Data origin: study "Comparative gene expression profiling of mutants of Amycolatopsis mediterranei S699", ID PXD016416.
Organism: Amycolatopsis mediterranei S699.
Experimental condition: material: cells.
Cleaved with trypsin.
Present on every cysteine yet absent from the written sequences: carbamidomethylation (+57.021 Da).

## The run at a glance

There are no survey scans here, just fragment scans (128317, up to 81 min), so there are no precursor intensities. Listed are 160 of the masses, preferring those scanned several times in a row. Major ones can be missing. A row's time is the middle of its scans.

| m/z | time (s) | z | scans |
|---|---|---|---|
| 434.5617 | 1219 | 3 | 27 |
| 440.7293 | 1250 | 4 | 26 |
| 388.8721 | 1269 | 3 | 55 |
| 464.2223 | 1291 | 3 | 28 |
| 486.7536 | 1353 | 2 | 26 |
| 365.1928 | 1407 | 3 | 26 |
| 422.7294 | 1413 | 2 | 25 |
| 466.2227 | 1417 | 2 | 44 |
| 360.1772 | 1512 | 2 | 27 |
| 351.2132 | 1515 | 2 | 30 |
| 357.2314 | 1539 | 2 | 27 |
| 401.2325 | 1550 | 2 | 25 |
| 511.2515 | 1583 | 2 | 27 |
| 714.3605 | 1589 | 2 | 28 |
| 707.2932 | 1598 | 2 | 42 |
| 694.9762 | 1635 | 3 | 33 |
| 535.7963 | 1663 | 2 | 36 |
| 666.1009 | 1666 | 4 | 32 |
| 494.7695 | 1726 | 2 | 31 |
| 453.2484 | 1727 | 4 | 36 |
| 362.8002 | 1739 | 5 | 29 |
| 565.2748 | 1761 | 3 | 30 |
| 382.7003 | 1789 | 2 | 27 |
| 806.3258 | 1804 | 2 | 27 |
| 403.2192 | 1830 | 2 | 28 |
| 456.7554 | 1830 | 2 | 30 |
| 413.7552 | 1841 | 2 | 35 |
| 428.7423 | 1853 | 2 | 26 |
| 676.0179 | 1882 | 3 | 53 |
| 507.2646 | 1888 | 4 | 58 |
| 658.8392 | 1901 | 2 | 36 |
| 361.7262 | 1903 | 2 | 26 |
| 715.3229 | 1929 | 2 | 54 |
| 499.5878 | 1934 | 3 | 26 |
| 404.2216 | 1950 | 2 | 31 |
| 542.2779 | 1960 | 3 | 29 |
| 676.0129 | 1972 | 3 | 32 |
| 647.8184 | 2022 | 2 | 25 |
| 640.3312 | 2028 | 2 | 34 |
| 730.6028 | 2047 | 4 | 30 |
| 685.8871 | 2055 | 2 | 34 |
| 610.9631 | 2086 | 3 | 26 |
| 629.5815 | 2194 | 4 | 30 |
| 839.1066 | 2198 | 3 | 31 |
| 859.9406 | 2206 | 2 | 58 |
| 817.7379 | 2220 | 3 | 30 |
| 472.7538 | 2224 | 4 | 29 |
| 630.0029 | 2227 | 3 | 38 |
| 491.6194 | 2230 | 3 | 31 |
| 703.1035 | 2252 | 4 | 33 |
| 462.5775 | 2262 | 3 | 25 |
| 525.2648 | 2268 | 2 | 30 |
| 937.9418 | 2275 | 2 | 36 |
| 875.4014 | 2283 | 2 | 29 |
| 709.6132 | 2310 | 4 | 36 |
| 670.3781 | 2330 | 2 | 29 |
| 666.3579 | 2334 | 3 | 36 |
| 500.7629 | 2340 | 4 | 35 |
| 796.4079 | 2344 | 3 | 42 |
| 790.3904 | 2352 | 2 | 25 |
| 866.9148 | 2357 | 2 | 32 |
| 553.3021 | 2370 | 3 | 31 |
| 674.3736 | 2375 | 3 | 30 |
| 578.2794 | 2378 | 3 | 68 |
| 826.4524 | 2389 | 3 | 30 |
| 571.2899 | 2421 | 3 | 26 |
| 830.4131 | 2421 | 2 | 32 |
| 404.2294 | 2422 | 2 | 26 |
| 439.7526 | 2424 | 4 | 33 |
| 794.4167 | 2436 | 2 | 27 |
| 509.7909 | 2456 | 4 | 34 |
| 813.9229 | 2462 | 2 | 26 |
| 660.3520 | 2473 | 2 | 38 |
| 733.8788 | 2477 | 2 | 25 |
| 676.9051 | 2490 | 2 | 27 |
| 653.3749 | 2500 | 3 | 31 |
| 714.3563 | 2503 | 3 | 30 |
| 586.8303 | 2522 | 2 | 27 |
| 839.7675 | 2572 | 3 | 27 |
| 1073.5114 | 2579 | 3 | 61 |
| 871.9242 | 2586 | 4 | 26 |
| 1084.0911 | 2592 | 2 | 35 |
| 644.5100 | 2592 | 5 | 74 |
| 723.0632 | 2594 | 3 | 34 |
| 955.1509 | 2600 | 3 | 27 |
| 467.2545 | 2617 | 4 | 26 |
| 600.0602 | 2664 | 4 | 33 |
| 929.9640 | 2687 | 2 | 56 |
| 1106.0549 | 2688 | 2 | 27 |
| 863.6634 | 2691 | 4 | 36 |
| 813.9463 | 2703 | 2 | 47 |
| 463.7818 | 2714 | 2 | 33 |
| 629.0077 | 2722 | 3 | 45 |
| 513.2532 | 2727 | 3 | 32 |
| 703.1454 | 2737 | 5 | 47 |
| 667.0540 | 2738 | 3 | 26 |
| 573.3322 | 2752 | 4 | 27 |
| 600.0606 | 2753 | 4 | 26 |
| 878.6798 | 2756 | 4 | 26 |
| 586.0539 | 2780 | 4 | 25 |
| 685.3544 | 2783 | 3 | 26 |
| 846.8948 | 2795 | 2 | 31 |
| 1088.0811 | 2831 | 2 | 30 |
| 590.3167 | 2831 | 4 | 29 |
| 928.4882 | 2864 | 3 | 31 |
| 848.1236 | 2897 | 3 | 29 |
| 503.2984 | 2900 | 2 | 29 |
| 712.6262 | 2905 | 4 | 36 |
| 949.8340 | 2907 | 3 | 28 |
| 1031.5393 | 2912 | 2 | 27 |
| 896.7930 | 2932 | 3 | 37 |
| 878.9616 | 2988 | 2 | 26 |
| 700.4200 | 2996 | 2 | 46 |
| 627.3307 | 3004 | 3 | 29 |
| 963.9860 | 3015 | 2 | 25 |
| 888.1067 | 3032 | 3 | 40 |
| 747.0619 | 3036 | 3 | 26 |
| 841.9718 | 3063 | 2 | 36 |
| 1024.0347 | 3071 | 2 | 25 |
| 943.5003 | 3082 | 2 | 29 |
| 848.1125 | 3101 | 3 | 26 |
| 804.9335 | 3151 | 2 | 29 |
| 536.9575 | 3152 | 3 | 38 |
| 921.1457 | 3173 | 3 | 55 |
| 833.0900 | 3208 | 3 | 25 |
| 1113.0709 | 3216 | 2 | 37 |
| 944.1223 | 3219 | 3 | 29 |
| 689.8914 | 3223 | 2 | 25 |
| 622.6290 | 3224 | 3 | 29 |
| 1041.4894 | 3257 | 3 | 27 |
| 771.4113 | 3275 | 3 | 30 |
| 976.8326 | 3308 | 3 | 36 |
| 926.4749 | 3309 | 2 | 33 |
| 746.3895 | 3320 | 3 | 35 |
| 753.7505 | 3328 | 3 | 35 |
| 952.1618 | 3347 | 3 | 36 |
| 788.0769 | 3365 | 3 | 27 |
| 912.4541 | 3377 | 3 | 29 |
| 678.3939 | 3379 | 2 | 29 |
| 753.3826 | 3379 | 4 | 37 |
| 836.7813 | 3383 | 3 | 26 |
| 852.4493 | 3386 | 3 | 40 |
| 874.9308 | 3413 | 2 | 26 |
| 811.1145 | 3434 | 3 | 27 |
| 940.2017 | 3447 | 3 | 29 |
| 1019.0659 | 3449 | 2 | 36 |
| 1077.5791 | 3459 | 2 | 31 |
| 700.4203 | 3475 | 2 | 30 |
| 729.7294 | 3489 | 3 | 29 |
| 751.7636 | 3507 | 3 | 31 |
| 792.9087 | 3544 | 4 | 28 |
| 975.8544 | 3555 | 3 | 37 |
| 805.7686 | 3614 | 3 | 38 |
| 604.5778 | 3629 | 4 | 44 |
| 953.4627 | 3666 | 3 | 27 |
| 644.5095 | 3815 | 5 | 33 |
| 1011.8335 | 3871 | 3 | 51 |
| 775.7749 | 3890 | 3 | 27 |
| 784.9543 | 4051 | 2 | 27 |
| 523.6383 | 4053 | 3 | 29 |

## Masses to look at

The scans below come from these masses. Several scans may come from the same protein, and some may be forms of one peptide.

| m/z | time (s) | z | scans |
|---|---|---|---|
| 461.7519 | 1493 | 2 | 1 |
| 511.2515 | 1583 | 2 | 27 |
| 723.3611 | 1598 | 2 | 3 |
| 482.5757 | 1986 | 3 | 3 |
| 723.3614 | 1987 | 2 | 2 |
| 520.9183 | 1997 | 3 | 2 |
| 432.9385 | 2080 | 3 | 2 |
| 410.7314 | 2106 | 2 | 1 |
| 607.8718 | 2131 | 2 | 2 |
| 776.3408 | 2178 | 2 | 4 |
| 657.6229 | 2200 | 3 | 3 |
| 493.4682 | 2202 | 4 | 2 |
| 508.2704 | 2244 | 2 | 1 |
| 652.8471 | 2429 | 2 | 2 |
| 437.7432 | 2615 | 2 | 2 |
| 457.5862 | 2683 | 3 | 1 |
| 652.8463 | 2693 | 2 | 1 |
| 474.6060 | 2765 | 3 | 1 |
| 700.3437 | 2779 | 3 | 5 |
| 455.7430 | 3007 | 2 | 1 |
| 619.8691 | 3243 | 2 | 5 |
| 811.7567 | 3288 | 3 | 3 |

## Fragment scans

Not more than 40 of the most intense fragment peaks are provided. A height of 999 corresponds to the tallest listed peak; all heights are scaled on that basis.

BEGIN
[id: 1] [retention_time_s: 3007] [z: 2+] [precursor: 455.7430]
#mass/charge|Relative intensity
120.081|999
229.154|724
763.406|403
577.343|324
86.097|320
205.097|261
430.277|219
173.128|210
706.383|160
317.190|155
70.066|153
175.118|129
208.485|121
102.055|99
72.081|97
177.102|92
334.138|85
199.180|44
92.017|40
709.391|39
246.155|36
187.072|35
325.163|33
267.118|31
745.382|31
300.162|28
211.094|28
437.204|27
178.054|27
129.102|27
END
Peak assignments:
| m/z | ion |
|---|---|
| 175.118 | y1 |
| 246.155 | y2 |
| 317.190 | y3 |
| 430.277 | y4 |
| 577.343 | y5 |
| 706.383 | y6 |
| 763.406 | y7 |
| 205.097 | b2 |
| 334.138 | b3 |
| 300.162 | y3-NH3 |
| 177.102 | a2 |
| 187.072 | internal GE |
| 86.097 | imm(L/I) |
| 102.055 | imm(E) |
| 120.081 | imm(F) |
Match: FGEFLAAR
Certainty: near certain, 99%
Protein: Putative 4-hydroxy-4-methyl-2-oxoglutarate aldolase (RAM_26320, A0A9R0NZZ2)

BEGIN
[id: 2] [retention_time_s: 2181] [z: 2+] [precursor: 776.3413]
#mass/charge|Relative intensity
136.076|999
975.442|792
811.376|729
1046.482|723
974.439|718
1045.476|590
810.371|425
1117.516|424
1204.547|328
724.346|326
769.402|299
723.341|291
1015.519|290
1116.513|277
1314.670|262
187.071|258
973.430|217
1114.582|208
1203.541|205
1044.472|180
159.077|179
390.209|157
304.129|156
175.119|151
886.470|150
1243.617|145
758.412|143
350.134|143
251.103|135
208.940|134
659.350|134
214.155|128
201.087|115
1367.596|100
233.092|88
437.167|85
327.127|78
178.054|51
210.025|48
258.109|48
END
Peak assignments:
| m/z | ion |
|---|---|
| 175.119 | y1 |
| 390.209 | y4 |
| 723.341 | y7 |
| 810.371 | y8 |
| 973.430 | y9 |
| 1044.472 | y10 |
| 187.071 | b2 |
| 350.134 | b3 |
| 437.167 | b4 |
| 159.077 | a2 |
| 136.076 | imm(Y) |
Match: GEYSAAYSGFEGSAR
Certainty: near certain, 99%
Protein: nicotinamidase (RAM_39660, A0A9R0P536)

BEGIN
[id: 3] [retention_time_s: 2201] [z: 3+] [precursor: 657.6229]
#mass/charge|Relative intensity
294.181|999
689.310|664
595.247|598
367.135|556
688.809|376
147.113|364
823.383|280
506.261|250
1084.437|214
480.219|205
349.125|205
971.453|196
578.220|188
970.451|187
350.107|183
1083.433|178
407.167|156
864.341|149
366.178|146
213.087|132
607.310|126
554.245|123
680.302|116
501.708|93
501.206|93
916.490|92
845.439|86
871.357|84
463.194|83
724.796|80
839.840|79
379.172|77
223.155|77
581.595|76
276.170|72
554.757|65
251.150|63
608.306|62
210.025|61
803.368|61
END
Peak assignments:
| m/z | ion |
|---|---|
| 147.113 | y1 |
| 294.181 | y2 |
| 506.261 | y4 |
| 607.310 | y5 |
| 823.383 | y7 |
| 970.451 | y8 |
| 688.809 | y12++ |
| 367.135 | b3 |
| 480.219 | b4 |
| 595.247 | b5 |
| 864.341 | b8 |
| 501.206 | b9++ |
| 276.170 | y2-H2O |
| 680.302 | y12-NH3++ |
| 349.125 | b3-H2O |
| 350.107 | b3-NH3 |
| 463.194 | b4-NH3 |
| 578.220 | b5-NH3 |
| 213.087 | internal DP |
| 223.155 | internal HI-CO |
| 251.150 | internal HI |
| 366.178 | internal HID |
| 407.167 | internal PGDH |
| 501.708 | b9++ isotope |
| 971.453 | y8 isotope |
Match: DNHIDPGDHFSETPDFK
Certainty: near certain, 99%
Protein: nicotinamidase (RAM_39660, A0A9R0P536)

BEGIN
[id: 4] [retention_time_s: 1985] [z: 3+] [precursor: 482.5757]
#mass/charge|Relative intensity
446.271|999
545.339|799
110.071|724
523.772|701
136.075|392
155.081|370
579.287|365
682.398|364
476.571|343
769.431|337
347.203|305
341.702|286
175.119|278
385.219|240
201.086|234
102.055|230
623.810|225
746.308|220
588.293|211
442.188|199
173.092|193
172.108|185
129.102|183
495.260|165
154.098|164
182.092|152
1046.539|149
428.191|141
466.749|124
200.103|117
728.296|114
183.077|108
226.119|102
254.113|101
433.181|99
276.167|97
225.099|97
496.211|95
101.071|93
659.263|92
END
Peak assignments:
| m/z | ion |
|---|---|
| 175.119 | y1 |
| 276.167 | y2 |
| 347.203 | y3 |
| 446.271 | y4 |
| 545.339 | y5 |
| 682.398 | y6 |
| 341.702 | y6++ |
| 769.431 | y7 |
| 385.219 | y7++ |
| 466.749 | y8++ |
| 495.260 | y9++ |
| 1046.539 | y10 |
| 523.772 | y10++ |
| 588.293 | y11++ |
| 623.810 | y12++ |
| 200.103 | b2 |
| 579.287 | y11-H2O++ |
| 182.092 | b2-H2O |
| 183.077 | b2-NH3 |
| 254.113 | b3-NH3 |
| 496.211 | b6-H2O |
| 746.308 | b8-H2O |
| 442.188 | b9-H2O++ |
| 101.071 | a1 |
| 172.108 | a2 |
| 476.571 | precursor-H2O+++ |
| 155.081 | internal AT-H2O |
| 173.092 | internal AT |
| 201.086 | internal AE |
| 225.099 | internal SH |
| 102.055 | imm(E) |
| 110.071 | imm(H) |
| 136.075 | imm(Y) |
Match: QAAEGGYSHVVATR
Certainty: near certain, 99%
Protein: nicotinamidase (RAM_39660, A0A9R0P536)

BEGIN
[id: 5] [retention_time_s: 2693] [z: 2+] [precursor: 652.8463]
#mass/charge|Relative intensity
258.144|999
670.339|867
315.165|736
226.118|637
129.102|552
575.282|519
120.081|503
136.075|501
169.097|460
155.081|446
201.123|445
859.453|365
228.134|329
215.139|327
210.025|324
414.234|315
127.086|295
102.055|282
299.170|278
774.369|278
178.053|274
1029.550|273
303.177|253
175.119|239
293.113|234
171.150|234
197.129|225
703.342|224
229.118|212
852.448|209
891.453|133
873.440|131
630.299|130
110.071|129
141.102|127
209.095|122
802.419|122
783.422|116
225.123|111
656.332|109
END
Peak assignments:
| m/z | ion |
|---|---|
| 258.144 | y3 |
| 315.165 | y4 |
| 414.234 | y5 |
| 228.134 | b3 |
| 299.170 | b4 |
| 891.453 | b10 |
| 703.342 | b8-H2O |
| 774.369 | b9-H2O |
| 873.440 | b10-H2O |
| 226.118 | internal GPA |
| 136.075 | imm(Y) |
Match: AGVAYTGTAVVGPAA
Certainty: very likely, 90%
Protein: nicotinamidase (RAM_39660, A0A9R0P536)

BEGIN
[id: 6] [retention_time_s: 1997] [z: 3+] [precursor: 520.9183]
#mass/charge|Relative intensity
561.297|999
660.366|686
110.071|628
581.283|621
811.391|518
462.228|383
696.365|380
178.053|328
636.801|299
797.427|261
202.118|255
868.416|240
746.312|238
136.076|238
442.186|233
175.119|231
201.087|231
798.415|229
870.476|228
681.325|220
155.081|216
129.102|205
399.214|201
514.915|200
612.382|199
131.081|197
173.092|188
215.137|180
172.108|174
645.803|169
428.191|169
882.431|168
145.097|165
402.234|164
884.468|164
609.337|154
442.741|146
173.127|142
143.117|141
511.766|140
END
Relative to scan 4, the neutral mass is about 115.03 Da heavier. Moved by the same mass, divided by the ion's charge: scan 4's y3 to 462.228 (y4 here), y4 to 561.297 (y5 here), y5 to 660.366 (y6 here), y6 to 797.427 (y7 here), y6++ to 399.214 (y7++ here).
Peak assignments:
| m/z | ion |
|---|---|
| 462.228 | y4 |
| 561.297 | y5 |
| 660.366 | y6 |
| 797.427 | y7 |
| 399.214 | y7++ |
| 884.468 | y8 |
| 442.741 | y8++ |
| 581.283 | y11++ |
| 645.803 | y12++ |
| 681.325 | y13++ |
| 636.801 | y12-H2O++ |
| 746.312 | b8-H2O |
| 442.186 | b9-H2O++ |
| 172.108 | a2 |
| 514.915 | precursor-H2O+++ |
| 145.097 | internal AT-CO |
| 155.081 | internal AT-H2O |
| 173.092 | internal AT |
| 201.087 | internal AE |
| 110.071 | imm(H) |
| 136.076 | imm(Y) |
Match: QAAEGGYSHVVATRD
Certainty: near certain, 99%
Protein: nicotinamidase (RAM_39660, A0A9R0P536)

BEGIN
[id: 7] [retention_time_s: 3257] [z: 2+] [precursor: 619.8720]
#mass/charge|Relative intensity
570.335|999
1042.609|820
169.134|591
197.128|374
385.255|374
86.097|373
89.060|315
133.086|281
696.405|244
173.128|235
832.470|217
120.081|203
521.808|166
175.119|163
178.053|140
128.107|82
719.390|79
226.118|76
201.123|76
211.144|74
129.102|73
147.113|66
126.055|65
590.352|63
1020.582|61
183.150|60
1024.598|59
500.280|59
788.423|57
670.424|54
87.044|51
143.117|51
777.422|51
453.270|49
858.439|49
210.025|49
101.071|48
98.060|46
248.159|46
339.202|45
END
Peak assignments:
| m/z | ion |
|---|---|
| 147.113 | y1 |
| 248.159 | y2 |
| 590.352 | y6 |
| 719.390 | y7 |
| 832.470 | y8 |
| 1042.609 | y10 |
| 521.808 | y10++ |
| 570.335 | y11++ |
| 197.128 | b2 |
| 129.102 | y1-H2O |
| 1024.598 | y10-H2O |
| 169.134 | a2 |
| 183.150 | internal PL-CO |
| 211.144 | internal PL |
| 453.270 | internal PLIE |
| 86.097 | imm(L/I) |
Match: VPPLIELTGATK
Certainty: near certain, 99%
Protein: Sulfonate/nitrate/taurine ABC transporter ATPase (RAM_01300, A0A9R0NQI2)

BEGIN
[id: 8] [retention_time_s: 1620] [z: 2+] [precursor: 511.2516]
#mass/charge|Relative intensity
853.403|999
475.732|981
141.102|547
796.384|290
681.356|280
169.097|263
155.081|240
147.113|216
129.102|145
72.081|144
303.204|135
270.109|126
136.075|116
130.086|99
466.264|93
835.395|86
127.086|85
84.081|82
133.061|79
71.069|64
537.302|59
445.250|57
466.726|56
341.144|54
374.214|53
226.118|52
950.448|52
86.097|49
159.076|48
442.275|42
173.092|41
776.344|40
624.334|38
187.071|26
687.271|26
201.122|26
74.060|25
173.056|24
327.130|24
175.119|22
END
Peak assignments:
| m/z | ion |
|---|---|
| 175.119 | y1 |
| 442.275 | y4 |
| 187.071 | b2 |
| 776.344 | b7 |
| 159.076 | a2 |
| 72.081 | imm(V) |
| 74.060 | imm(T) |
| 136.075 | imm(Y) |
Match: GEEYTPVAR
Certainty: toss-up, 45%
Protein: Phosphogluconate dehydratase (edd, A0A9R0NUH1), if the peptide is right

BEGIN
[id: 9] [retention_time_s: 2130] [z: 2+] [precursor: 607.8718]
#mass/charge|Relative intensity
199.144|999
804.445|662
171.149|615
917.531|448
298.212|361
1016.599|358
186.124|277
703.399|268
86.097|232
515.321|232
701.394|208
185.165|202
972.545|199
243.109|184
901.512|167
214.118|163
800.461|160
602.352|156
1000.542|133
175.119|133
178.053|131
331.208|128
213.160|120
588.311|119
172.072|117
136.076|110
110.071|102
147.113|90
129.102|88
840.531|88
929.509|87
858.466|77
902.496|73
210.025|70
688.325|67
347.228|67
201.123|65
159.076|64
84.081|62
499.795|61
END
Peak assignments:
| m/z | ion |
|---|---|
| 147.113 | y1 |
| 347.228 | y3 |
| 515.321 | y5 |
| 602.352 | y6 |
| 703.399 | y7 |
| 804.445 | y8 |
| 917.531 | y9 |
| 1016.599 | y10 |
| 199.144 | b2 |
| 298.212 | b3 |
| 129.102 | y1-H2O |
| 499.795 | y10-H2O++ |
| 171.149 | a2 |
| 185.165 | internal VL-CO |
| 201.123 | internal TV |
| 213.160 | internal VL |
| 84.081 | imm(K-NH3) |
| 86.097 | imm(L/I) |
Match: VVVLTTSPATVK
Certainty: near certain, 99%
Protein: Sulfonate/nitrate/taurine ABC transporter ATPase (RAM_01300, A0A9R0NQI2)

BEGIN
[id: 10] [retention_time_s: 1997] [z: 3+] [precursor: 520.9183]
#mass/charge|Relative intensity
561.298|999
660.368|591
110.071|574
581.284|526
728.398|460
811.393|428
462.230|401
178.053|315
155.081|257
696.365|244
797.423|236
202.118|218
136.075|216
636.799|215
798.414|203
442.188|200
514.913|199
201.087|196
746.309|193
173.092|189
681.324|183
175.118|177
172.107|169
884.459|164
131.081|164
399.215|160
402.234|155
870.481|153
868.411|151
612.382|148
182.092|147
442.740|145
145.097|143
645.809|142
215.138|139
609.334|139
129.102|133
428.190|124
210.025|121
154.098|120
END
Same precursor as scan 6 and at about the same time. Recurring here: that scan's y6, y7, y7++, y8, y8++, y11++, y12++ and y13++.
Peak assignments:
| m/z | ion |
|---|---|
| 462.230 | y4 |
| 561.298 | y5 |
| 660.368 | y6 |
| 797.423 | y7 |
| 399.215 | y7++ |
| 884.459 | y8 |
| 442.740 | y8++ |
| 581.284 | y11++ |
| 645.809 | y12++ |
| 681.324 | y13++ |
| 636.799 | y12-H2O++ |
| 182.092 | b2-H2O |
| 746.309 | b8-H2O |
| 442.188 | b9-H2O++ |
| 172.107 | a2 |
| 514.913 | precursor-H2O+++ |
| 145.097 | internal AT-CO |
| 155.081 | internal AT-H2O |
| 173.092 | internal AT |
| 201.087 | internal AE |
| 110.071 | imm(H) |
| 136.075 | imm(Y) |
Match: QAAEGGYSHVVATRD
Certainty: near certain, 99%
Protein: nicotinamidase (RAM_39660, A0A9R0P536)

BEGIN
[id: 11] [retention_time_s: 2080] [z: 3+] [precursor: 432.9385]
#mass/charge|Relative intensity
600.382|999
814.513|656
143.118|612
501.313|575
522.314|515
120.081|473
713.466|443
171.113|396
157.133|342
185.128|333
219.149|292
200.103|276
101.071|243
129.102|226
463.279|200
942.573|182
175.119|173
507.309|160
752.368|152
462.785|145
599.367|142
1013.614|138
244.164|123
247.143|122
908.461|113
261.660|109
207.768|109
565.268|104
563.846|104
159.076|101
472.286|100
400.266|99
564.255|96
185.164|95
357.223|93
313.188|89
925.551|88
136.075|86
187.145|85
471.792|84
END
Peak assignments:
| m/z | ion |
|---|---|
| 244.164 | y2 |
| 400.266 | y3 |
| 501.313 | y4 |
| 600.382 | y5 |
| 713.466 | y6 |
| 814.513 | y7 |
| 942.573 | y8 |
| 471.792 | y8++ |
| 1013.614 | y9 |
| 507.309 | y9++ |
| 563.846 | y10++ |
| 599.367 | y11++ |
| 171.113 | b2 |
| 129.102 | y1-H2O |
| 925.551 | y8-NH3 |
| 462.785 | y8-H2O++ |
| 463.279 | y8-NH3++ |
| 143.118 | a2 |
| 157.133 | internal AL-CO |
| 185.128 | internal AL |
| 200.103 | internal AQ |
| 313.188 | internal LAQ |
| 357.223 | internal VTR |
| 101.071 | imm(Q) |
Match: VALAQTLVTRPK
Certainty: near certain, 99%
Protein: Sulfonate/nitrate/taurine ABC transporter ATPase (RAM_01300, A0A9R0NQI2)

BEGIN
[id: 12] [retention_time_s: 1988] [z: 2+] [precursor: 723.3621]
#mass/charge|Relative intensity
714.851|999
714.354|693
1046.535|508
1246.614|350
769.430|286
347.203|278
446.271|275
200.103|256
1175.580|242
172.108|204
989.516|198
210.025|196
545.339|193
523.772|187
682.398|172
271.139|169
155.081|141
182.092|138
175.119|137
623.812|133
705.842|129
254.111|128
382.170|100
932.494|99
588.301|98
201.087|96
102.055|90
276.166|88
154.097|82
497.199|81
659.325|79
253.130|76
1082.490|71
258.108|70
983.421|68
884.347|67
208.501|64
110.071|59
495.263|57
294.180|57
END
The same neutral mass as scan 4, in a different charge state and at about the same time. The peaks in common include scan 4's y4, y5, y6, y7, y9++, y10, y10++ and y12++.
Peak assignments:
| m/z | ion |
|---|---|
| 175.119 | y1 |
| 276.166 | y2 |
| 347.203 | y3 |
| 446.271 | y4 |
| 545.339 | y5 |
| 682.398 | y6 |
| 769.430 | y7 |
| 932.494 | y8 |
| 989.516 | y9 |
| 495.263 | y9++ |
| 1046.535 | y10 |
| 523.772 | y10++ |
| 1175.580 | y11 |
| 1246.614 | y12 |
| 623.812 | y12++ |
| 659.325 | y13++ |
| 200.103 | b2 |
| 271.139 | b3 |
| 182.092 | b2-H2O |
| 253.130 | b3-H2O |
| 254.111 | b3-NH3 |
| 382.170 | b4-H2O |
| 497.199 | b6-NH3 |
| 884.347 | b9-NH3 |
| 983.421 | b10-NH3 |
| 1082.490 | b11-NH3 |
| 172.108 | a2 |
| 714.354 | precursor-H2O++ |
| 714.851 | precursor-NH3++ |
| 201.087 | internal AE |
| 258.108 | internal AEG |
| 102.055 | imm(E) |
| 110.071 | imm(H) |
Match: QAAEGGYSHVVATR
Certainty: near certain, 99%
Protein: nicotinamidase (RAM_39660, A0A9R0P536)

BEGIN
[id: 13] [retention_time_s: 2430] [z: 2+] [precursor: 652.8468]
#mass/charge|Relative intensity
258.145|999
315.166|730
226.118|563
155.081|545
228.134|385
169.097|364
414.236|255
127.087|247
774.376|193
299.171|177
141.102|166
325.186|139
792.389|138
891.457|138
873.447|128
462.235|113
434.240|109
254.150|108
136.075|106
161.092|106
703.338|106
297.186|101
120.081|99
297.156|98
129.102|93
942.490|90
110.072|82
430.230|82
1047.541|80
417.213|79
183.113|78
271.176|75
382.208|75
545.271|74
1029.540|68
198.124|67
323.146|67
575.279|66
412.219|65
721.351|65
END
The same precursor as scan 5, but 4 min earlier. Shared peaks include scan 5's b3, b4, b10, y3, y4 and y5.
Peak assignments:
| m/z | ion |
|---|---|
| 161.092 | y2 |
| 258.145 | y3 |
| 315.166 | y4 |
| 414.236 | y5 |
| 228.134 | b3 |
| 299.171 | b4 |
| 462.235 | b5 |
| 721.351 | b8 |
| 792.389 | b9 |
| 891.457 | b10 |
| 1047.541 | b12 |
| 297.156 | y4-H2O |
| 545.271 | b6-H2O |
| 703.338 | b8-H2O |
| 774.376 | b9-H2O |
| 873.447 | b10-H2O |
| 1029.540 | b12-H2O |
| 271.176 | a4 |
| 434.240 | a5 |
| 127.087 | internal GP-CO |
| 141.102 | internal PA-CO |
| 155.081 | internal GP |
| 169.097 | internal PA |
| 226.118 | internal GPA |
| 254.150 | internal VGP |
| 325.186 | internal VGPA |
| 136.075 | imm(Y) |
Match: AGVAYTGTAVVGPAA
Certainty: near certain, 99%
Protein: nicotinamidase (RAM_39660, A0A9R0P536)

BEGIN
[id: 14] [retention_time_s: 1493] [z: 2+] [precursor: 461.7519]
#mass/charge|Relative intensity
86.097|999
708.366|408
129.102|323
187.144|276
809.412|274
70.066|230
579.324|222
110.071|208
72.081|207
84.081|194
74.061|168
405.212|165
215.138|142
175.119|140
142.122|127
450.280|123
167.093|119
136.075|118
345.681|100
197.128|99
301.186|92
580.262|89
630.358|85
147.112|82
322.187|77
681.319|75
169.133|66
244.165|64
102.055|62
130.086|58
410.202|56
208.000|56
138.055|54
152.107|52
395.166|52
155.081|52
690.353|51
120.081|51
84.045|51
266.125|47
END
Peak assignments:
| m/z | ion |
|---|---|
| 147.112 | y1 |
| 450.280 | y3 |
| 579.324 | y4 |
| 708.366 | y5 |
| 809.412 | y6 |
| 405.212 | y6++ |
| 215.138 | b2 |
| 129.102 | y1-H2O |
| 130.086 | y1-NH3 |
| 690.353 | y5-H2O |
| 345.681 | y5-H2O++ |
| 197.128 | b2-H2O |
| 187.144 | a2 |
| 74.061 | imm(T) |
| 84.045 | imm(E-H2O) |
| 84.081 | imm(K-NH3) |
| 86.097 | imm(L/I) |
| 102.055 | imm(E) |
| 120.081 | imm(F) |
Match: LTEEFRK
Certainty: near certain, 99%
Protein: Sulfonate/nitrate/taurine ABC transporter ATPase (RAM_01300, A0A9R0NQI2)

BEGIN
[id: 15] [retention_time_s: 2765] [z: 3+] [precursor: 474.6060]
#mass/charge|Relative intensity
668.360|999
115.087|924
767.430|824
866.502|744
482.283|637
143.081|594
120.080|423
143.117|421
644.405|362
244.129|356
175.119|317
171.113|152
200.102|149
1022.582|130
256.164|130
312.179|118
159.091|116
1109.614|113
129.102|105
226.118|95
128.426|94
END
Peak assignments:
| m/z | ion |
|---|---|
| 175.119 | y1 |
| 312.179 | y2 |
| 482.283 | y4 |
| 668.360 | y5 |
| 767.430 | y6 |
| 866.502 | y7 |
| 1022.582 | y9 |
| 1109.614 | y10 |
| 143.081 | b2 |
| 200.102 | b3 |
| 115.087 | a2 |
| 143.117 | internal GL-CO |
| 171.113 | internal GL |
| 226.118 | internal SGV-H2O |
| 244.129 | internal SGV |
| 256.164 | internal GVV |
| 159.091 | imm(W) |
Match: AAGLSGVVVWGLHR
Certainty: near certain, 99%
Protein: Putative 4-hydroxy-4-methyl-2-oxoglutarate aldolase (RAM_26320, A0A9R0NZZ2)

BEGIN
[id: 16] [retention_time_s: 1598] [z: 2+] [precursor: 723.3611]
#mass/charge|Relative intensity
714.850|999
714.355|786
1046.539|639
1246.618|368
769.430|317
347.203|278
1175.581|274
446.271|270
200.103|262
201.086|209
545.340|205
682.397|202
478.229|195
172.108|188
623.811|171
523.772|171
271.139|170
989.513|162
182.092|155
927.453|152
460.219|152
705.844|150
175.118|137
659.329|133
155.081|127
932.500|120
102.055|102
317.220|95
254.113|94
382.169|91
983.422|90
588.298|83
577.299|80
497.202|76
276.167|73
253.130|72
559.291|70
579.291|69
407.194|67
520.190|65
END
Same precursor as scan 12, but 6 min earlier. Shared peaks include that scan's y8, y9, y10, y10++, y11, y12, y12++ and y13++.
Peak assignments:
| m/z | ion |
|---|---|
| 175.118 | y1 |
| 276.167 | y2 |
| 347.203 | y3 |
| 446.271 | y4 |
| 545.340 | y5 |
| 682.397 | y6 |
| 769.430 | y7 |
| 932.500 | y8 |
| 989.513 | y9 |
| 1046.539 | y10 |
| 523.772 | y10++ |
| 1175.581 | y11 |
| 588.298 | y11++ |
| 1246.618 | y12 |
| 623.811 | y12++ |
| 659.329 | y13++ |
| 200.103 | b2 |
| 271.139 | b3 |
| 579.291 | y11-H2O++ |
| 182.092 | b2-H2O |
| 253.130 | b3-H2O |
| 254.113 | b3-NH3 |
| 382.169 | b4-H2O |
| 497.202 | b6-NH3 |
| 983.422 | b10-NH3 |
| 172.108 | a2 |
| 714.355 | precursor-H2O++ |
| 714.850 | precursor-NH3++ |
| 201.086 | internal AE |
| 102.055 | imm(E) |
Match: QAAEGGYSHVVATR
Certainty: near certain, 99%
Protein: nicotinamidase (RAM_39660, A0A9R0P536)

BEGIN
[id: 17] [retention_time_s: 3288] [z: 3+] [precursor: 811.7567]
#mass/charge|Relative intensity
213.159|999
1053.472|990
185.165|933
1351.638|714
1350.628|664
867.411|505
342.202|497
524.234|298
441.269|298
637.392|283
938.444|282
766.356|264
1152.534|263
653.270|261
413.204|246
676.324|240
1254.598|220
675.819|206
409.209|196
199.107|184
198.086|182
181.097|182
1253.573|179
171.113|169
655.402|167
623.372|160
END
Peak assignments:
| m/z | ion |
|---|---|
| 409.209 | y3 |
| 524.234 | y4 |
| 653.270 | y5 |
| 766.356 | y6 |
| 867.411 | y7 |
| 938.444 | y8 |
| 1053.472 | y9 |
| 1152.534 | y10 |
| 1253.573 | y11 |
| 1350.628 | y12 |
| 675.819 | y12++ |
| 213.159 | b2 |
| 441.269 | b4 |
| 655.402 | b6 |
| 637.392 | b6-H2O |
| 185.165 | a2 |
| 171.113 | internal PT-CO |
| 181.097 | internal PT-H2O |
| 199.107 | internal PT |
| 342.202 | internal LLD |
| 413.204 | internal PTVD |
| 676.324 | y12++ isotope |
| 1351.638 | y12 isotope |
Match: VLLDLTVGGSQPTVDATLEDFDK
Certainty: very likely, 90%
Protein: nicotinamidase (RAM_39660, A0A9R0P536)

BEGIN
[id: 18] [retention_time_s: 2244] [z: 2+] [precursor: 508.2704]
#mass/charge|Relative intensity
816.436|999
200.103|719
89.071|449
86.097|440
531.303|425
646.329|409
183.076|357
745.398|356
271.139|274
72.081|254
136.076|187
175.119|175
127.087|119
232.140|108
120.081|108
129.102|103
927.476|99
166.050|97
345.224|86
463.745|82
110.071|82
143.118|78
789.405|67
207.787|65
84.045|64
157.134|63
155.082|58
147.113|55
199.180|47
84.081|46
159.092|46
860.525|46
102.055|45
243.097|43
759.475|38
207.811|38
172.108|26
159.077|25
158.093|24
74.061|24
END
Peak assignments:
| m/z | ion |
|---|---|
| 175.119 | y1 |
| 232.140 | y2 |
| 345.224 | y3 |
| 531.303 | y4 |
| 646.329 | y5 |
| 745.398 | y6 |
| 816.436 | y7 |
| 200.103 | b2 |
| 271.139 | b3 |
| 158.093 | y1-NH3 |
| 927.476 | y8-NH3 |
| 463.745 | y8-H2O++ |
| 183.076 | b2-NH3 |
| 172.108 | a2 |
| 72.081 | imm(V) |
| 84.045 | imm(Q-NH3) |
| 86.097 | imm(L/I) |
| 159.092 | imm(W) |
Match: AQAVDWIGR
Certainty: near certain, 99%
Protein: Sulfonate/nitrate/taurine ABC transporter ATPase (RAM_01300, A0A9R0NQI2)

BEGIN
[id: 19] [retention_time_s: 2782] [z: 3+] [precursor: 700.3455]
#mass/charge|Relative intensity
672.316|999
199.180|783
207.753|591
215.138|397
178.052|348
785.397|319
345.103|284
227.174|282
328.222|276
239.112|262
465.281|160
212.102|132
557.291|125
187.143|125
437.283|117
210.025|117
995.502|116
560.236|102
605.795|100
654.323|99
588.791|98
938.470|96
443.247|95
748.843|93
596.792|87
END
Peak assignments: none
Match: none found

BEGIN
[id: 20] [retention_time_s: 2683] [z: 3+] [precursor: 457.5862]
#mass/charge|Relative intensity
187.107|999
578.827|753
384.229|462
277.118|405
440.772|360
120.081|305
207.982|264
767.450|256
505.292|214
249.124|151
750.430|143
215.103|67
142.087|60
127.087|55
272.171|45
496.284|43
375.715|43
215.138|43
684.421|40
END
Peak assignments:
| m/z | ion |
|---|---|
| 272.171 | y2 |
| 767.450 | y6 |
| 384.229 | y6++ |
| 440.772 | y7++ |
| 505.292 | y8++ |
| 578.827 | y9++ |
| 215.103 | b2 |
| 750.430 | y6-NH3 |
| 375.715 | y6-NH3++ |
| 496.284 | y8-H2O++ |
| 187.107 | a2 |
| 249.124 | internal FE-CO |
| 277.118 | internal FE |
| 120.081 | imm(F) |
Match: DVFEIPLERPR
Certainty: near certain, 99%
Protein: Sulfonate/nitrate/taurine ABC transporter ATPase (RAM_01300, A0A9R0NQI2)

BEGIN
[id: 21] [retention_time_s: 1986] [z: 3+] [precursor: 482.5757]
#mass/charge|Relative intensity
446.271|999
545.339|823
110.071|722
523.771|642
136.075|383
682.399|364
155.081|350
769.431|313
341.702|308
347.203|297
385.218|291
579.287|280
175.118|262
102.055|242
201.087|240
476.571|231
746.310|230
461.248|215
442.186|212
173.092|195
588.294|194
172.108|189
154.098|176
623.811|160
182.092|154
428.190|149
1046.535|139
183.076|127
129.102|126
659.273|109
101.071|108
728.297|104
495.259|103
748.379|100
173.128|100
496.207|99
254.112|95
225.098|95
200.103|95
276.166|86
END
The same precursor as scan 4 and at about the same time. Shared peaks include scan 4's y6++, y7, y7++, y9++, y10, y10++, y11++ and y12++.
Peak assignments:
| m/z | ion |
|---|---|
| 175.118 | y1 |
| 276.166 | y2 |
| 347.203 | y3 |
| 446.271 | y4 |
| 545.339 | y5 |
| 682.399 | y6 |
| 341.702 | y6++ |
| 769.431 | y7 |
| 385.218 | y7++ |
| 495.259 | y9++ |
| 1046.535 | y10 |
| 523.771 | y10++ |
| 588.294 | y11++ |
| 623.811 | y12++ |
| 200.103 | b2 |
| 579.287 | y11-H2O++ |
| 182.092 | b2-H2O |
| 183.076 | b2-NH3 |
| 254.112 | b3-NH3 |
| 659.273 | b7-H2O |
| 746.310 | b8-H2O |
| 442.186 | b9-H2O++ |
| 101.071 | a1 |
| 172.108 | a2 |
| 476.571 | precursor-H2O+++ |
| 155.081 | internal AT-H2O |
| 173.092 | internal AT |
| 201.087 | internal AE |
| 225.098 | internal SH |
| 102.055 | imm(E) |
| 110.071 | imm(H) |
| 136.075 | imm(Y) |
Match: QAAEGGYSHVVATR
Certainty: near certain, 99%
Protein: nicotinamidase (RAM_39660, A0A9R0P536)

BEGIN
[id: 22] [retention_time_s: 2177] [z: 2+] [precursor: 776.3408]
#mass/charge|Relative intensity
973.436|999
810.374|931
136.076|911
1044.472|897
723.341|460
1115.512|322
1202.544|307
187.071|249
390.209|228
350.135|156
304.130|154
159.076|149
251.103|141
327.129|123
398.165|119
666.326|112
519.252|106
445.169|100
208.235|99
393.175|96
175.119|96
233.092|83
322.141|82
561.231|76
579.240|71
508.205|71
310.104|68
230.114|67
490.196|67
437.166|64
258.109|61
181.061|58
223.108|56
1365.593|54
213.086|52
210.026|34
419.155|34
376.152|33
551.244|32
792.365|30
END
The same precursor as scan 2 and at about the same time. Shared peaks include scan 2's b3, b4, y1, y4, y7, y8, y9 and y10.
Peak assignments:
| m/z | ion |
|---|---|
| 175.119 | y1 |
| 390.209 | y4 |
| 519.252 | y5 |
| 666.326 | y6 |
| 723.341 | y7 |
| 810.374 | y8 |
| 973.436 | y9 |
| 1044.472 | y10 |
| 1115.512 | y11 |
| 1202.544 | y12 |
| 187.071 | b2 |
| 350.135 | b3 |
| 437.166 | b4 |
| 508.205 | b5 |
| 579.240 | b6 |
| 792.365 | y8-H2O |
| 419.155 | b4-H2O |
| 490.196 | b5-H2O |
| 561.231 | b6-H2O |
| 159.076 | a2 |
| 322.141 | a3 |
| 551.244 | a6 |
| 223.108 | internal YS-CO |
| 230.114 | internal SAA |
| 233.092 | internal YS-H2O |
| 251.103 | internal YS |
| 393.175 | internal YSAA |
| 136.076 | imm(Y) |
Match: GEYSAAYSGFEGSAR
Certainty: near certain, 99%
Protein: nicotinamidase (RAM_39660, A0A9R0P536)

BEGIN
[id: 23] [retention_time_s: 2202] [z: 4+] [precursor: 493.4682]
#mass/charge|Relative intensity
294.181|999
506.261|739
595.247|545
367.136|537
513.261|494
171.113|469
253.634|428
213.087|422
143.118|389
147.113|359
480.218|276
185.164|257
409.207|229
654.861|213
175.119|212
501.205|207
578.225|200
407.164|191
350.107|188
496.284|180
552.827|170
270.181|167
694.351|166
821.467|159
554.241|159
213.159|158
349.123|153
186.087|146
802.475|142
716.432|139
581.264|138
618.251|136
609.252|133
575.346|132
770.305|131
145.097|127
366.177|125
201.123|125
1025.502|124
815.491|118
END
Same neutral mass as scan 3, in a different charge state and at about the same time. Shared peaks include that scan's b3, b4, b5, b9++, y1, y2 and y4.
Peak assignments:
| m/z | ion |
|---|---|
| 147.113 | y1 |
| 294.181 | y2 |
| 409.207 | y3 |
| 506.261 | y4 |
| 253.634 | y4++ |
| 581.264 | y15+++ |
| 367.136 | b3 |
| 480.218 | b4 |
| 595.247 | b5 |
| 501.205 | b9++ |
| 618.251 | b11++ |
| 349.123 | b3-H2O |
| 350.107 | b3-NH3 |
| 578.225 | b5-NH3 |
| 609.252 | b11-H2O++ |
| 213.087 | internal DP |
| 366.177 | internal HID |
| 407.164 | internal PGDH |
Match: DNHIDPGDHFSETPDFK
Certainty: near certain, 99%
Protein: nicotinamidase (RAM_39660, A0A9R0P536)

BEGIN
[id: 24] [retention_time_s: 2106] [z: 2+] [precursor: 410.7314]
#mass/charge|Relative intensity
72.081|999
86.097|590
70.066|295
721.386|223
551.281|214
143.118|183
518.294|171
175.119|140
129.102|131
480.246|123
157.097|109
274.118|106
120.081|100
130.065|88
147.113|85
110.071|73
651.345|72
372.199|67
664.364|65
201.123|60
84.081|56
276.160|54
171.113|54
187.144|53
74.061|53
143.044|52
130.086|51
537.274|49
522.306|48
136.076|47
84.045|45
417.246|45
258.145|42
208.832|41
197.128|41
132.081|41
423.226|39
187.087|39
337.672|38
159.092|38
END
Peak assignments:
| m/z | ion |
|---|---|
| 147.113 | y1 |
| 423.226 | y3 |
| 480.246 | y4 |
| 551.281 | y5 |
| 664.364 | y6 |
| 721.386 | y7 |
| 157.097 | b2 |
| 130.086 | y1-NH3 |
| 258.145 | y2-H2O |
| 129.102 | a2 |
| 143.118 | internal GL-CO |
| 171.113 | internal GL |
| 72.081 | imm(V) |
| 84.045 | imm(E-H2O) |
| 84.081 | imm(K-NH3) |
| 86.097 | imm(L/I) |
| 120.081 | imm(F) |
Match: VGLAGFEK
Certainty: near certain, 99%
Protein: Sulfonate/nitrate/taurine ABC transporter ATPase (RAM_01300, A0A9R0NQI2)

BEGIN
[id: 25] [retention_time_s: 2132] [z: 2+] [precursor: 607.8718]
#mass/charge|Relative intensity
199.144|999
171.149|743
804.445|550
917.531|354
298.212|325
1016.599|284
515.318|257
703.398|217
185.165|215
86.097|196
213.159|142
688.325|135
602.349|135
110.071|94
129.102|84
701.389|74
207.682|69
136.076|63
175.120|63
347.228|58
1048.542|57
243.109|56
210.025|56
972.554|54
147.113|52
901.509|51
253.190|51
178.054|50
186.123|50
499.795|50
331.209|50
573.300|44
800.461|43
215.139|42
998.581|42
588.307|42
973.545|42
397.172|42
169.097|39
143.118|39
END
Same precursor as scan 9 and at about the same time. Recurring here: scan 9's y1, y3, y5, y6, y7, y8, y9 and y10.
Peak assignments:
| m/z | ion |
|---|---|
| 147.113 | y1 |
| 347.228 | y3 |
| 515.318 | y5 |
| 602.349 | y6 |
| 703.398 | y7 |
| 804.445 | y8 |
| 917.531 | y9 |
| 1016.599 | y10 |
| 199.144 | b2 |
| 298.212 | b3 |
| 129.102 | y1-H2O |
| 998.581 | y10-H2O |
| 499.795 | y10-H2O++ |
| 171.149 | a2 |
| 169.097 | internal PA |
| 185.165 | internal VL-CO |
| 213.159 | internal VL |
| 215.139 | internal LT |
| 86.097 | imm(L/I) |
Match: VVVLTTSPATVK
Certainty: near certain, 99%
Protein: Sulfonate/nitrate/taurine ABC transporter ATPase (RAM_01300, A0A9R0NQI2)

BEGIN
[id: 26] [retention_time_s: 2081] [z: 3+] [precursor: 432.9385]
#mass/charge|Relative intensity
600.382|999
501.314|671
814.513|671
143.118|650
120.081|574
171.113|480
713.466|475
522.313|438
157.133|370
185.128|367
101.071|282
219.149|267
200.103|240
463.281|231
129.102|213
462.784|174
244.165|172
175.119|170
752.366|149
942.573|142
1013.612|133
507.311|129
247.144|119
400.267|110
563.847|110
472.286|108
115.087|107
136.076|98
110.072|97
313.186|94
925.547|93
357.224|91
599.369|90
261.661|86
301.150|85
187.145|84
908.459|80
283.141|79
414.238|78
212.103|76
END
The same precursor as scan 11 and at about the same time. Shared peaks include that scan's y5, y6, y7, y8, y9, y9++, y10++ and y11++.
Peak assignments:
| m/z | ion |
|---|---|
| 244.165 | y2 |
| 400.267 | y3 |
| 501.314 | y4 |
| 600.382 | y5 |
| 713.466 | y6 |
| 814.513 | y7 |
| 942.573 | y8 |
| 1013.612 | y9 |
| 507.311 | y9++ |
| 563.847 | y10++ |
| 599.369 | y11++ |
| 171.113 | b2 |
| 129.102 | y1-H2O |
| 925.547 | y8-NH3 |
| 462.784 | y8-H2O++ |
| 463.281 | y8-NH3++ |
| 143.118 | a2 |
| 157.133 | internal AL-CO |
| 185.128 | internal AL |
| 200.103 | internal AQ |
| 283.141 | internal AQT-H2O |
| 301.150 | internal AQT |
| 313.186 | internal LAQ |
| 357.224 | internal VTR |
| 101.071 | imm(Q) |
Match: VALAQTLVTRPK
Certainty: near certain, 99%
Protein: Sulfonate/nitrate/taurine ABC transporter ATPase (RAM_01300, A0A9R0NQI2)

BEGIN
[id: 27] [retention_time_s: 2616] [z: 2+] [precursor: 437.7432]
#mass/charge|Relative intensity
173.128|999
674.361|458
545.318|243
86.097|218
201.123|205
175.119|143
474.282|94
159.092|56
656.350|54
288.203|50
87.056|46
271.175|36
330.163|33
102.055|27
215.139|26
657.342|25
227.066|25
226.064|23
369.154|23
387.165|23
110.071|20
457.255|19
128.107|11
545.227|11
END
Peak assignments:
| m/z | ion |
|---|---|
| 175.119 | y1 |
| 288.203 | y2 |
| 474.282 | y3 |
| 545.318 | y4 |
| 674.361 | y5 |
| 201.123 | b2 |
| 330.163 | b3 |
| 271.175 | y2-NH3 |
| 457.255 | y3-NH3 |
| 656.350 | y5-H2O |
| 173.128 | a2 |
| 369.154 | internal EAW-H2O |
| 387.165 | internal EAW |
| 86.097 | imm(L/I) |
| 102.055 | imm(E) |
| 159.092 | imm(W) |
Match: SLEAWLR
Certainty: near certain, 99%
Protein: nicotinamidase (RAM_39660, A0A9R0P536)

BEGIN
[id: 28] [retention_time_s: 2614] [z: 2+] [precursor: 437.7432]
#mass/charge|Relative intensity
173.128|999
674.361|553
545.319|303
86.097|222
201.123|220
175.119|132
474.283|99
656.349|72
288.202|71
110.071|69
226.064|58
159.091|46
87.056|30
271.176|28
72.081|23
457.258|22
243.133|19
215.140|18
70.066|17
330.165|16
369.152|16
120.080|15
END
Same precursor as scan 27 and at about the same time. Recurring here: scan 27's b2, b3, y1, y2, y3, y4 and y5.
Peak assignments:
| m/z | ion |
|---|---|
| 175.119 | y1 |
| 288.202 | y2 |
| 474.283 | y3 |
| 545.319 | y4 |
| 674.361 | y5 |
| 201.123 | b2 |
| 330.165 | b3 |
| 271.176 | y2-NH3 |
| 457.258 | y3-NH3 |
| 656.349 | y5-H2O |
| 173.128 | a2 |
| 215.140 | internal LE-CO |
| 243.133 | internal LE |
| 86.097 | imm(L/I) |
| 159.091 | imm(W) |
Match: SLEAWLR
Certainty: near certain, 99%
Protein: nicotinamidase (RAM_39660, A0A9R0P536)

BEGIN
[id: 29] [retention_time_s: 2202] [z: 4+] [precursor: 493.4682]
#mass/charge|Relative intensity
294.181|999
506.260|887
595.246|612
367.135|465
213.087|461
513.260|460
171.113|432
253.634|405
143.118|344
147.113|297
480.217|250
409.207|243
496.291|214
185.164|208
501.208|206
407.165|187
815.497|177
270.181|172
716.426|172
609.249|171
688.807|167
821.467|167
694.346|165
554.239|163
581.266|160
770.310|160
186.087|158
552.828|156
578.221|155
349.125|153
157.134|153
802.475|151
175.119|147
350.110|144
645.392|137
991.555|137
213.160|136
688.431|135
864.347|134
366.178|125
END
The same precursor as scan 23 and at about the same time. The peaks in common include that scan's b5, b9++, y1, y2, y3, y4, y4++ and y15+++.
Peak assignments:
| m/z | ion |
|---|---|
| 147.113 | y1 |
| 294.181 | y2 |
| 409.207 | y3 |
| 506.260 | y4 |
| 253.634 | y4++ |
| 688.807 | y12++ |
| 581.266 | y15+++ |
| 367.135 | b3 |
| 480.217 | b4 |
| 595.246 | b5 |
| 864.347 | b8 |
| 501.208 | b9++ |
| 349.125 | b3-H2O |
| 350.110 | b3-NH3 |
| 578.221 | b5-NH3 |
| 609.249 | b11-H2O++ |
| 213.087 | internal DP |
| 366.178 | internal HID |
| 407.165 | internal PGDH |
| 554.239 | internal PGDHF |
Match: DNHIDPGDHFSETPDFK
Certainty: near certain, 99%
Protein: nicotinamidase (RAM_39660, A0A9R0P536)

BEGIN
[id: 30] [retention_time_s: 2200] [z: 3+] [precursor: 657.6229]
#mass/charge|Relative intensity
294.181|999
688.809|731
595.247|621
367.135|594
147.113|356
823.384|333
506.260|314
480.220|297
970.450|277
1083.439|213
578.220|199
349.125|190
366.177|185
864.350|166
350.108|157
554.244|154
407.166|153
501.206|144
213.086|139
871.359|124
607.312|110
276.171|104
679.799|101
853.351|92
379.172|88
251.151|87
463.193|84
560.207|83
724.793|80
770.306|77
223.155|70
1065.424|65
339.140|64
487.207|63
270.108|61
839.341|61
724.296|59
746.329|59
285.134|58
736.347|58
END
Same precursor as scan 3 and at about the same time. Shared peaks include that scan's b9++, y1, y2, y4, y5, y7, y8 and y12++.
Peak assignments:
| m/z | ion |
|---|---|
| 147.113 | y1 |
| 294.181 | y2 |
| 506.260 | y4 |
| 607.312 | y5 |
| 736.347 | y6 |
| 823.384 | y7 |
| 970.450 | y8 |
| 688.809 | y12++ |
| 746.329 | y13++ |
| 367.135 | b3 |
| 480.220 | b4 |
| 595.247 | b5 |
| 864.350 | b8 |
| 501.206 | b9++ |
| 839.341 | b15++ |
| 276.171 | y2-H2O |
| 679.799 | y12-H2O++ |
| 349.125 | b3-H2O |
| 350.108 | b3-NH3 |
| 463.193 | b4-NH3 |
| 578.220 | b5-NH3 |
| 724.296 | b13-H2O++ |
| 724.793 | b13-NH3++ |
| 339.140 | a3 |
| 213.086 | internal DP |
| 223.155 | internal HI-CO |
| 251.151 | internal HI |
| 270.108 | internal DPG |
| 285.134 | internal HF |
| 366.177 | internal HID |
| 407.166 | internal PGDH |
Match: DNHIDPGDHFSETPDFK
Certainty: near certain, 99%
Protein: nicotinamidase (RAM_39660, A0A9R0P536)

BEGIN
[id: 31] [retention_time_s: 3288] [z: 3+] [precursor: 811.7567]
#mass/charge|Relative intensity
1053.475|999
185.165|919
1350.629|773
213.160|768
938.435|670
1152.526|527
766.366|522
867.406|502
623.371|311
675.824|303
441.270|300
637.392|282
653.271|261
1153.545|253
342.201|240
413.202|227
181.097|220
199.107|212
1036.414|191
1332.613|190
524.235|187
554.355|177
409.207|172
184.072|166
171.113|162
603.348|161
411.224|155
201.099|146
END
The same precursor as scan 17 and at about the same time. The peaks in common include that scan's y5, y6, y7, y8, y9, y10, y12 and y12++.
Peak assignments:
| m/z | ion |
|---|---|
| 409.207 | y3 |
| 524.235 | y4 |
| 653.271 | y5 |
| 766.366 | y6 |
| 867.406 | y7 |
| 938.435 | y8 |
| 1053.475 | y9 |
| 1152.526 | y10 |
| 1350.629 | y12 |
| 675.824 | y12++ |
| 213.160 | b2 |
| 441.270 | b4 |
| 554.355 | b5 |
| 1332.613 | y12-H2O |
| 637.392 | b6-H2O |
| 185.165 | a2 |
| 171.113 | internal PT-CO |
| 181.097 | internal PT-H2O |
| 199.107 | internal PT |
| 342.201 | internal LLD |
| 413.202 | internal PTVD |
Match: VLLDLTVGGSQPTVDATLEDFDK
Certainty: very likely, 90%
Protein: nicotinamidase (RAM_39660, A0A9R0P536)

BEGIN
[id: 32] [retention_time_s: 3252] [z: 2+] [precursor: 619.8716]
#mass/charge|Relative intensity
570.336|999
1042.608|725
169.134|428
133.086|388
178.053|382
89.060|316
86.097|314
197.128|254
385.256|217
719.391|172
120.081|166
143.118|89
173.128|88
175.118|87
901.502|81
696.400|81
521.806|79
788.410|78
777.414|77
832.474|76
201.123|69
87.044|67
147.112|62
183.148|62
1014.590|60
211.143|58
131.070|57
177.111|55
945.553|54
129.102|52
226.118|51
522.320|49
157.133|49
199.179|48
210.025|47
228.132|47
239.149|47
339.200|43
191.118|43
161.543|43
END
The same precursor as scan 7 and at about the same time. Recurring here: that scan's b2, y1, y7, y8, y10, y10++ and y11++.
Peak assignments:
| m/z | ion |
|---|---|
| 147.112 | y1 |
| 719.391 | y7 |
| 832.474 | y8 |
| 945.553 | y9 |
| 1042.608 | y10 |
| 521.806 | y10++ |
| 570.336 | y11++ |
| 197.128 | b2 |
| 129.102 | y1-H2O |
| 169.134 | a2 |
| 183.148 | internal PL-CO |
| 211.143 | internal PL |
| 86.097 | imm(L/I) |
Match: VPPLIELTGATK
Certainty: near certain, 99%
Protein: Sulfonate/nitrate/taurine ABC transporter ATPase (RAM_01300, A0A9R0NQI2)

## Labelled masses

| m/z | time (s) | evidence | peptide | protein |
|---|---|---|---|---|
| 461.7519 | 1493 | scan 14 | LTEEFRK | Sulfonate/nitrate/taurine ABC transporter ATPase (A0A9R0NQI2) |
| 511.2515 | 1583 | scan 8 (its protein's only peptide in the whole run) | GEEYTPVAR (only a guess) | edd, if the peptide is right (rests on one peptide) |
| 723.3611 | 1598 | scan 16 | QAAEGGYSHVVATR | nicotinamidase (A0A9R0P536) |
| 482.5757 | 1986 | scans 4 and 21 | QAAEGGYSHVVATR | nicotinamidase (A0A9R0P536) |
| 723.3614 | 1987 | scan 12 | QAAEGGYSHVVATR | nicotinamidase (A0A9R0P536) |
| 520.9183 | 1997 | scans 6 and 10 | QAAEGGYSHVVATRD | nicotinamidase (A0A9R0P536) |
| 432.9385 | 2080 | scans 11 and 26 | VALAQTLVTRPK | Sulfonate/nitrate/taurine ABC transporter ATPase (A0A9R0NQI2) |
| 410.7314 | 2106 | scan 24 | VGLAGFEK | Sulfonate/nitrate/taurine ABC transporter ATPase (A0A9R0NQI2) |
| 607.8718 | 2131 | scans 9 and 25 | VVVLTTSPATVK | Sulfonate/nitrate/taurine ABC transporter ATPase (A0A9R0NQI2) |
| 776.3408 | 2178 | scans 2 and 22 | GEYSAAYSGFEGSAR | nicotinamidase (A0A9R0P536) |
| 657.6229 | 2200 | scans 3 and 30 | DNHIDPGDHFSETPDFK | nicotinamidase (A0A9R0P536) |
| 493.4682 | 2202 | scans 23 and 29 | DNHIDPGDHFSETPDFK | nicotinamidase (A0A9R0P536) |
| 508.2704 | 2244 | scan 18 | AQAVDWIGR | Sulfonate/nitrate/taurine ABC transporter ATPase (A0A9R0NQI2) |
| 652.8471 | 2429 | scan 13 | AGVAYTGTAVVGPAA | nicotinamidase (A0A9R0P536) |
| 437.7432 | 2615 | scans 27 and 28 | SLEAWLR | nicotinamidase (A0A9R0P536) |
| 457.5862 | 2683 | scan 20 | DVFEIPLERPR | Sulfonate/nitrate/taurine ABC transporter ATPase (A0A9R0NQI2) |
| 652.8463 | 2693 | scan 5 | AGVAYTGTAVVGPAA | nicotinamidase (A0A9R0P536) |
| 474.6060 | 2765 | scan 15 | AAGLSGVVVWGLHR | Putative 4-hydroxy-4-methyl-2-oxoglutarate aldolase (A0A9R0NZZ2) |
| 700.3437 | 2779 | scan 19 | unknown | - |
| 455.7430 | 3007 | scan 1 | FGEFLAAR | Putative 4-hydroxy-4-methyl-2-oxoglutarate aldolase (A0A9R0NZZ2) |
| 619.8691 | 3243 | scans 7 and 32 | VPPLIELTGATK | Sulfonate/nitrate/taurine ABC transporter ATPase (A0A9R0NQI2) |
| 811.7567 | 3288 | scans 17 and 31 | VLLDLTVGGSQPTVDATLEDFDK | nicotinamidase (A0A9R0P536) |

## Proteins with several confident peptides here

- Scans 1 and 15: 2 peptides of Putative 4-hydroxy-4-methyl-2-oxoglutarate aldolase (RAM_26320, A0A9R0NZZ2). These scans cover residues 95-108 and 205-212 of its 233 residues.
- Scans 2, 3, 4, 5, 6, 10, 12, 13, 16, 17, 21, 22, 23, 27, 28, 29, 30 and 31: 7 peptides of nicotinamidase (RAM_39660, A0A9R0P536). These scans cover residues 35-65, 97-111, 115-121 and 155-192 of its 192 residues.
- Scans 7, 9, 11, 14, 18, 20, 24, 25, 26 and 32: 7 peptides of Sulfonate/nitrate/taurine ABC transporter ATPase (RAM_01300, A0A9R0NQI2). These scans cover residues 2-13, 116-132, 146-157, 208-230 and 237-243 of its 268 residues.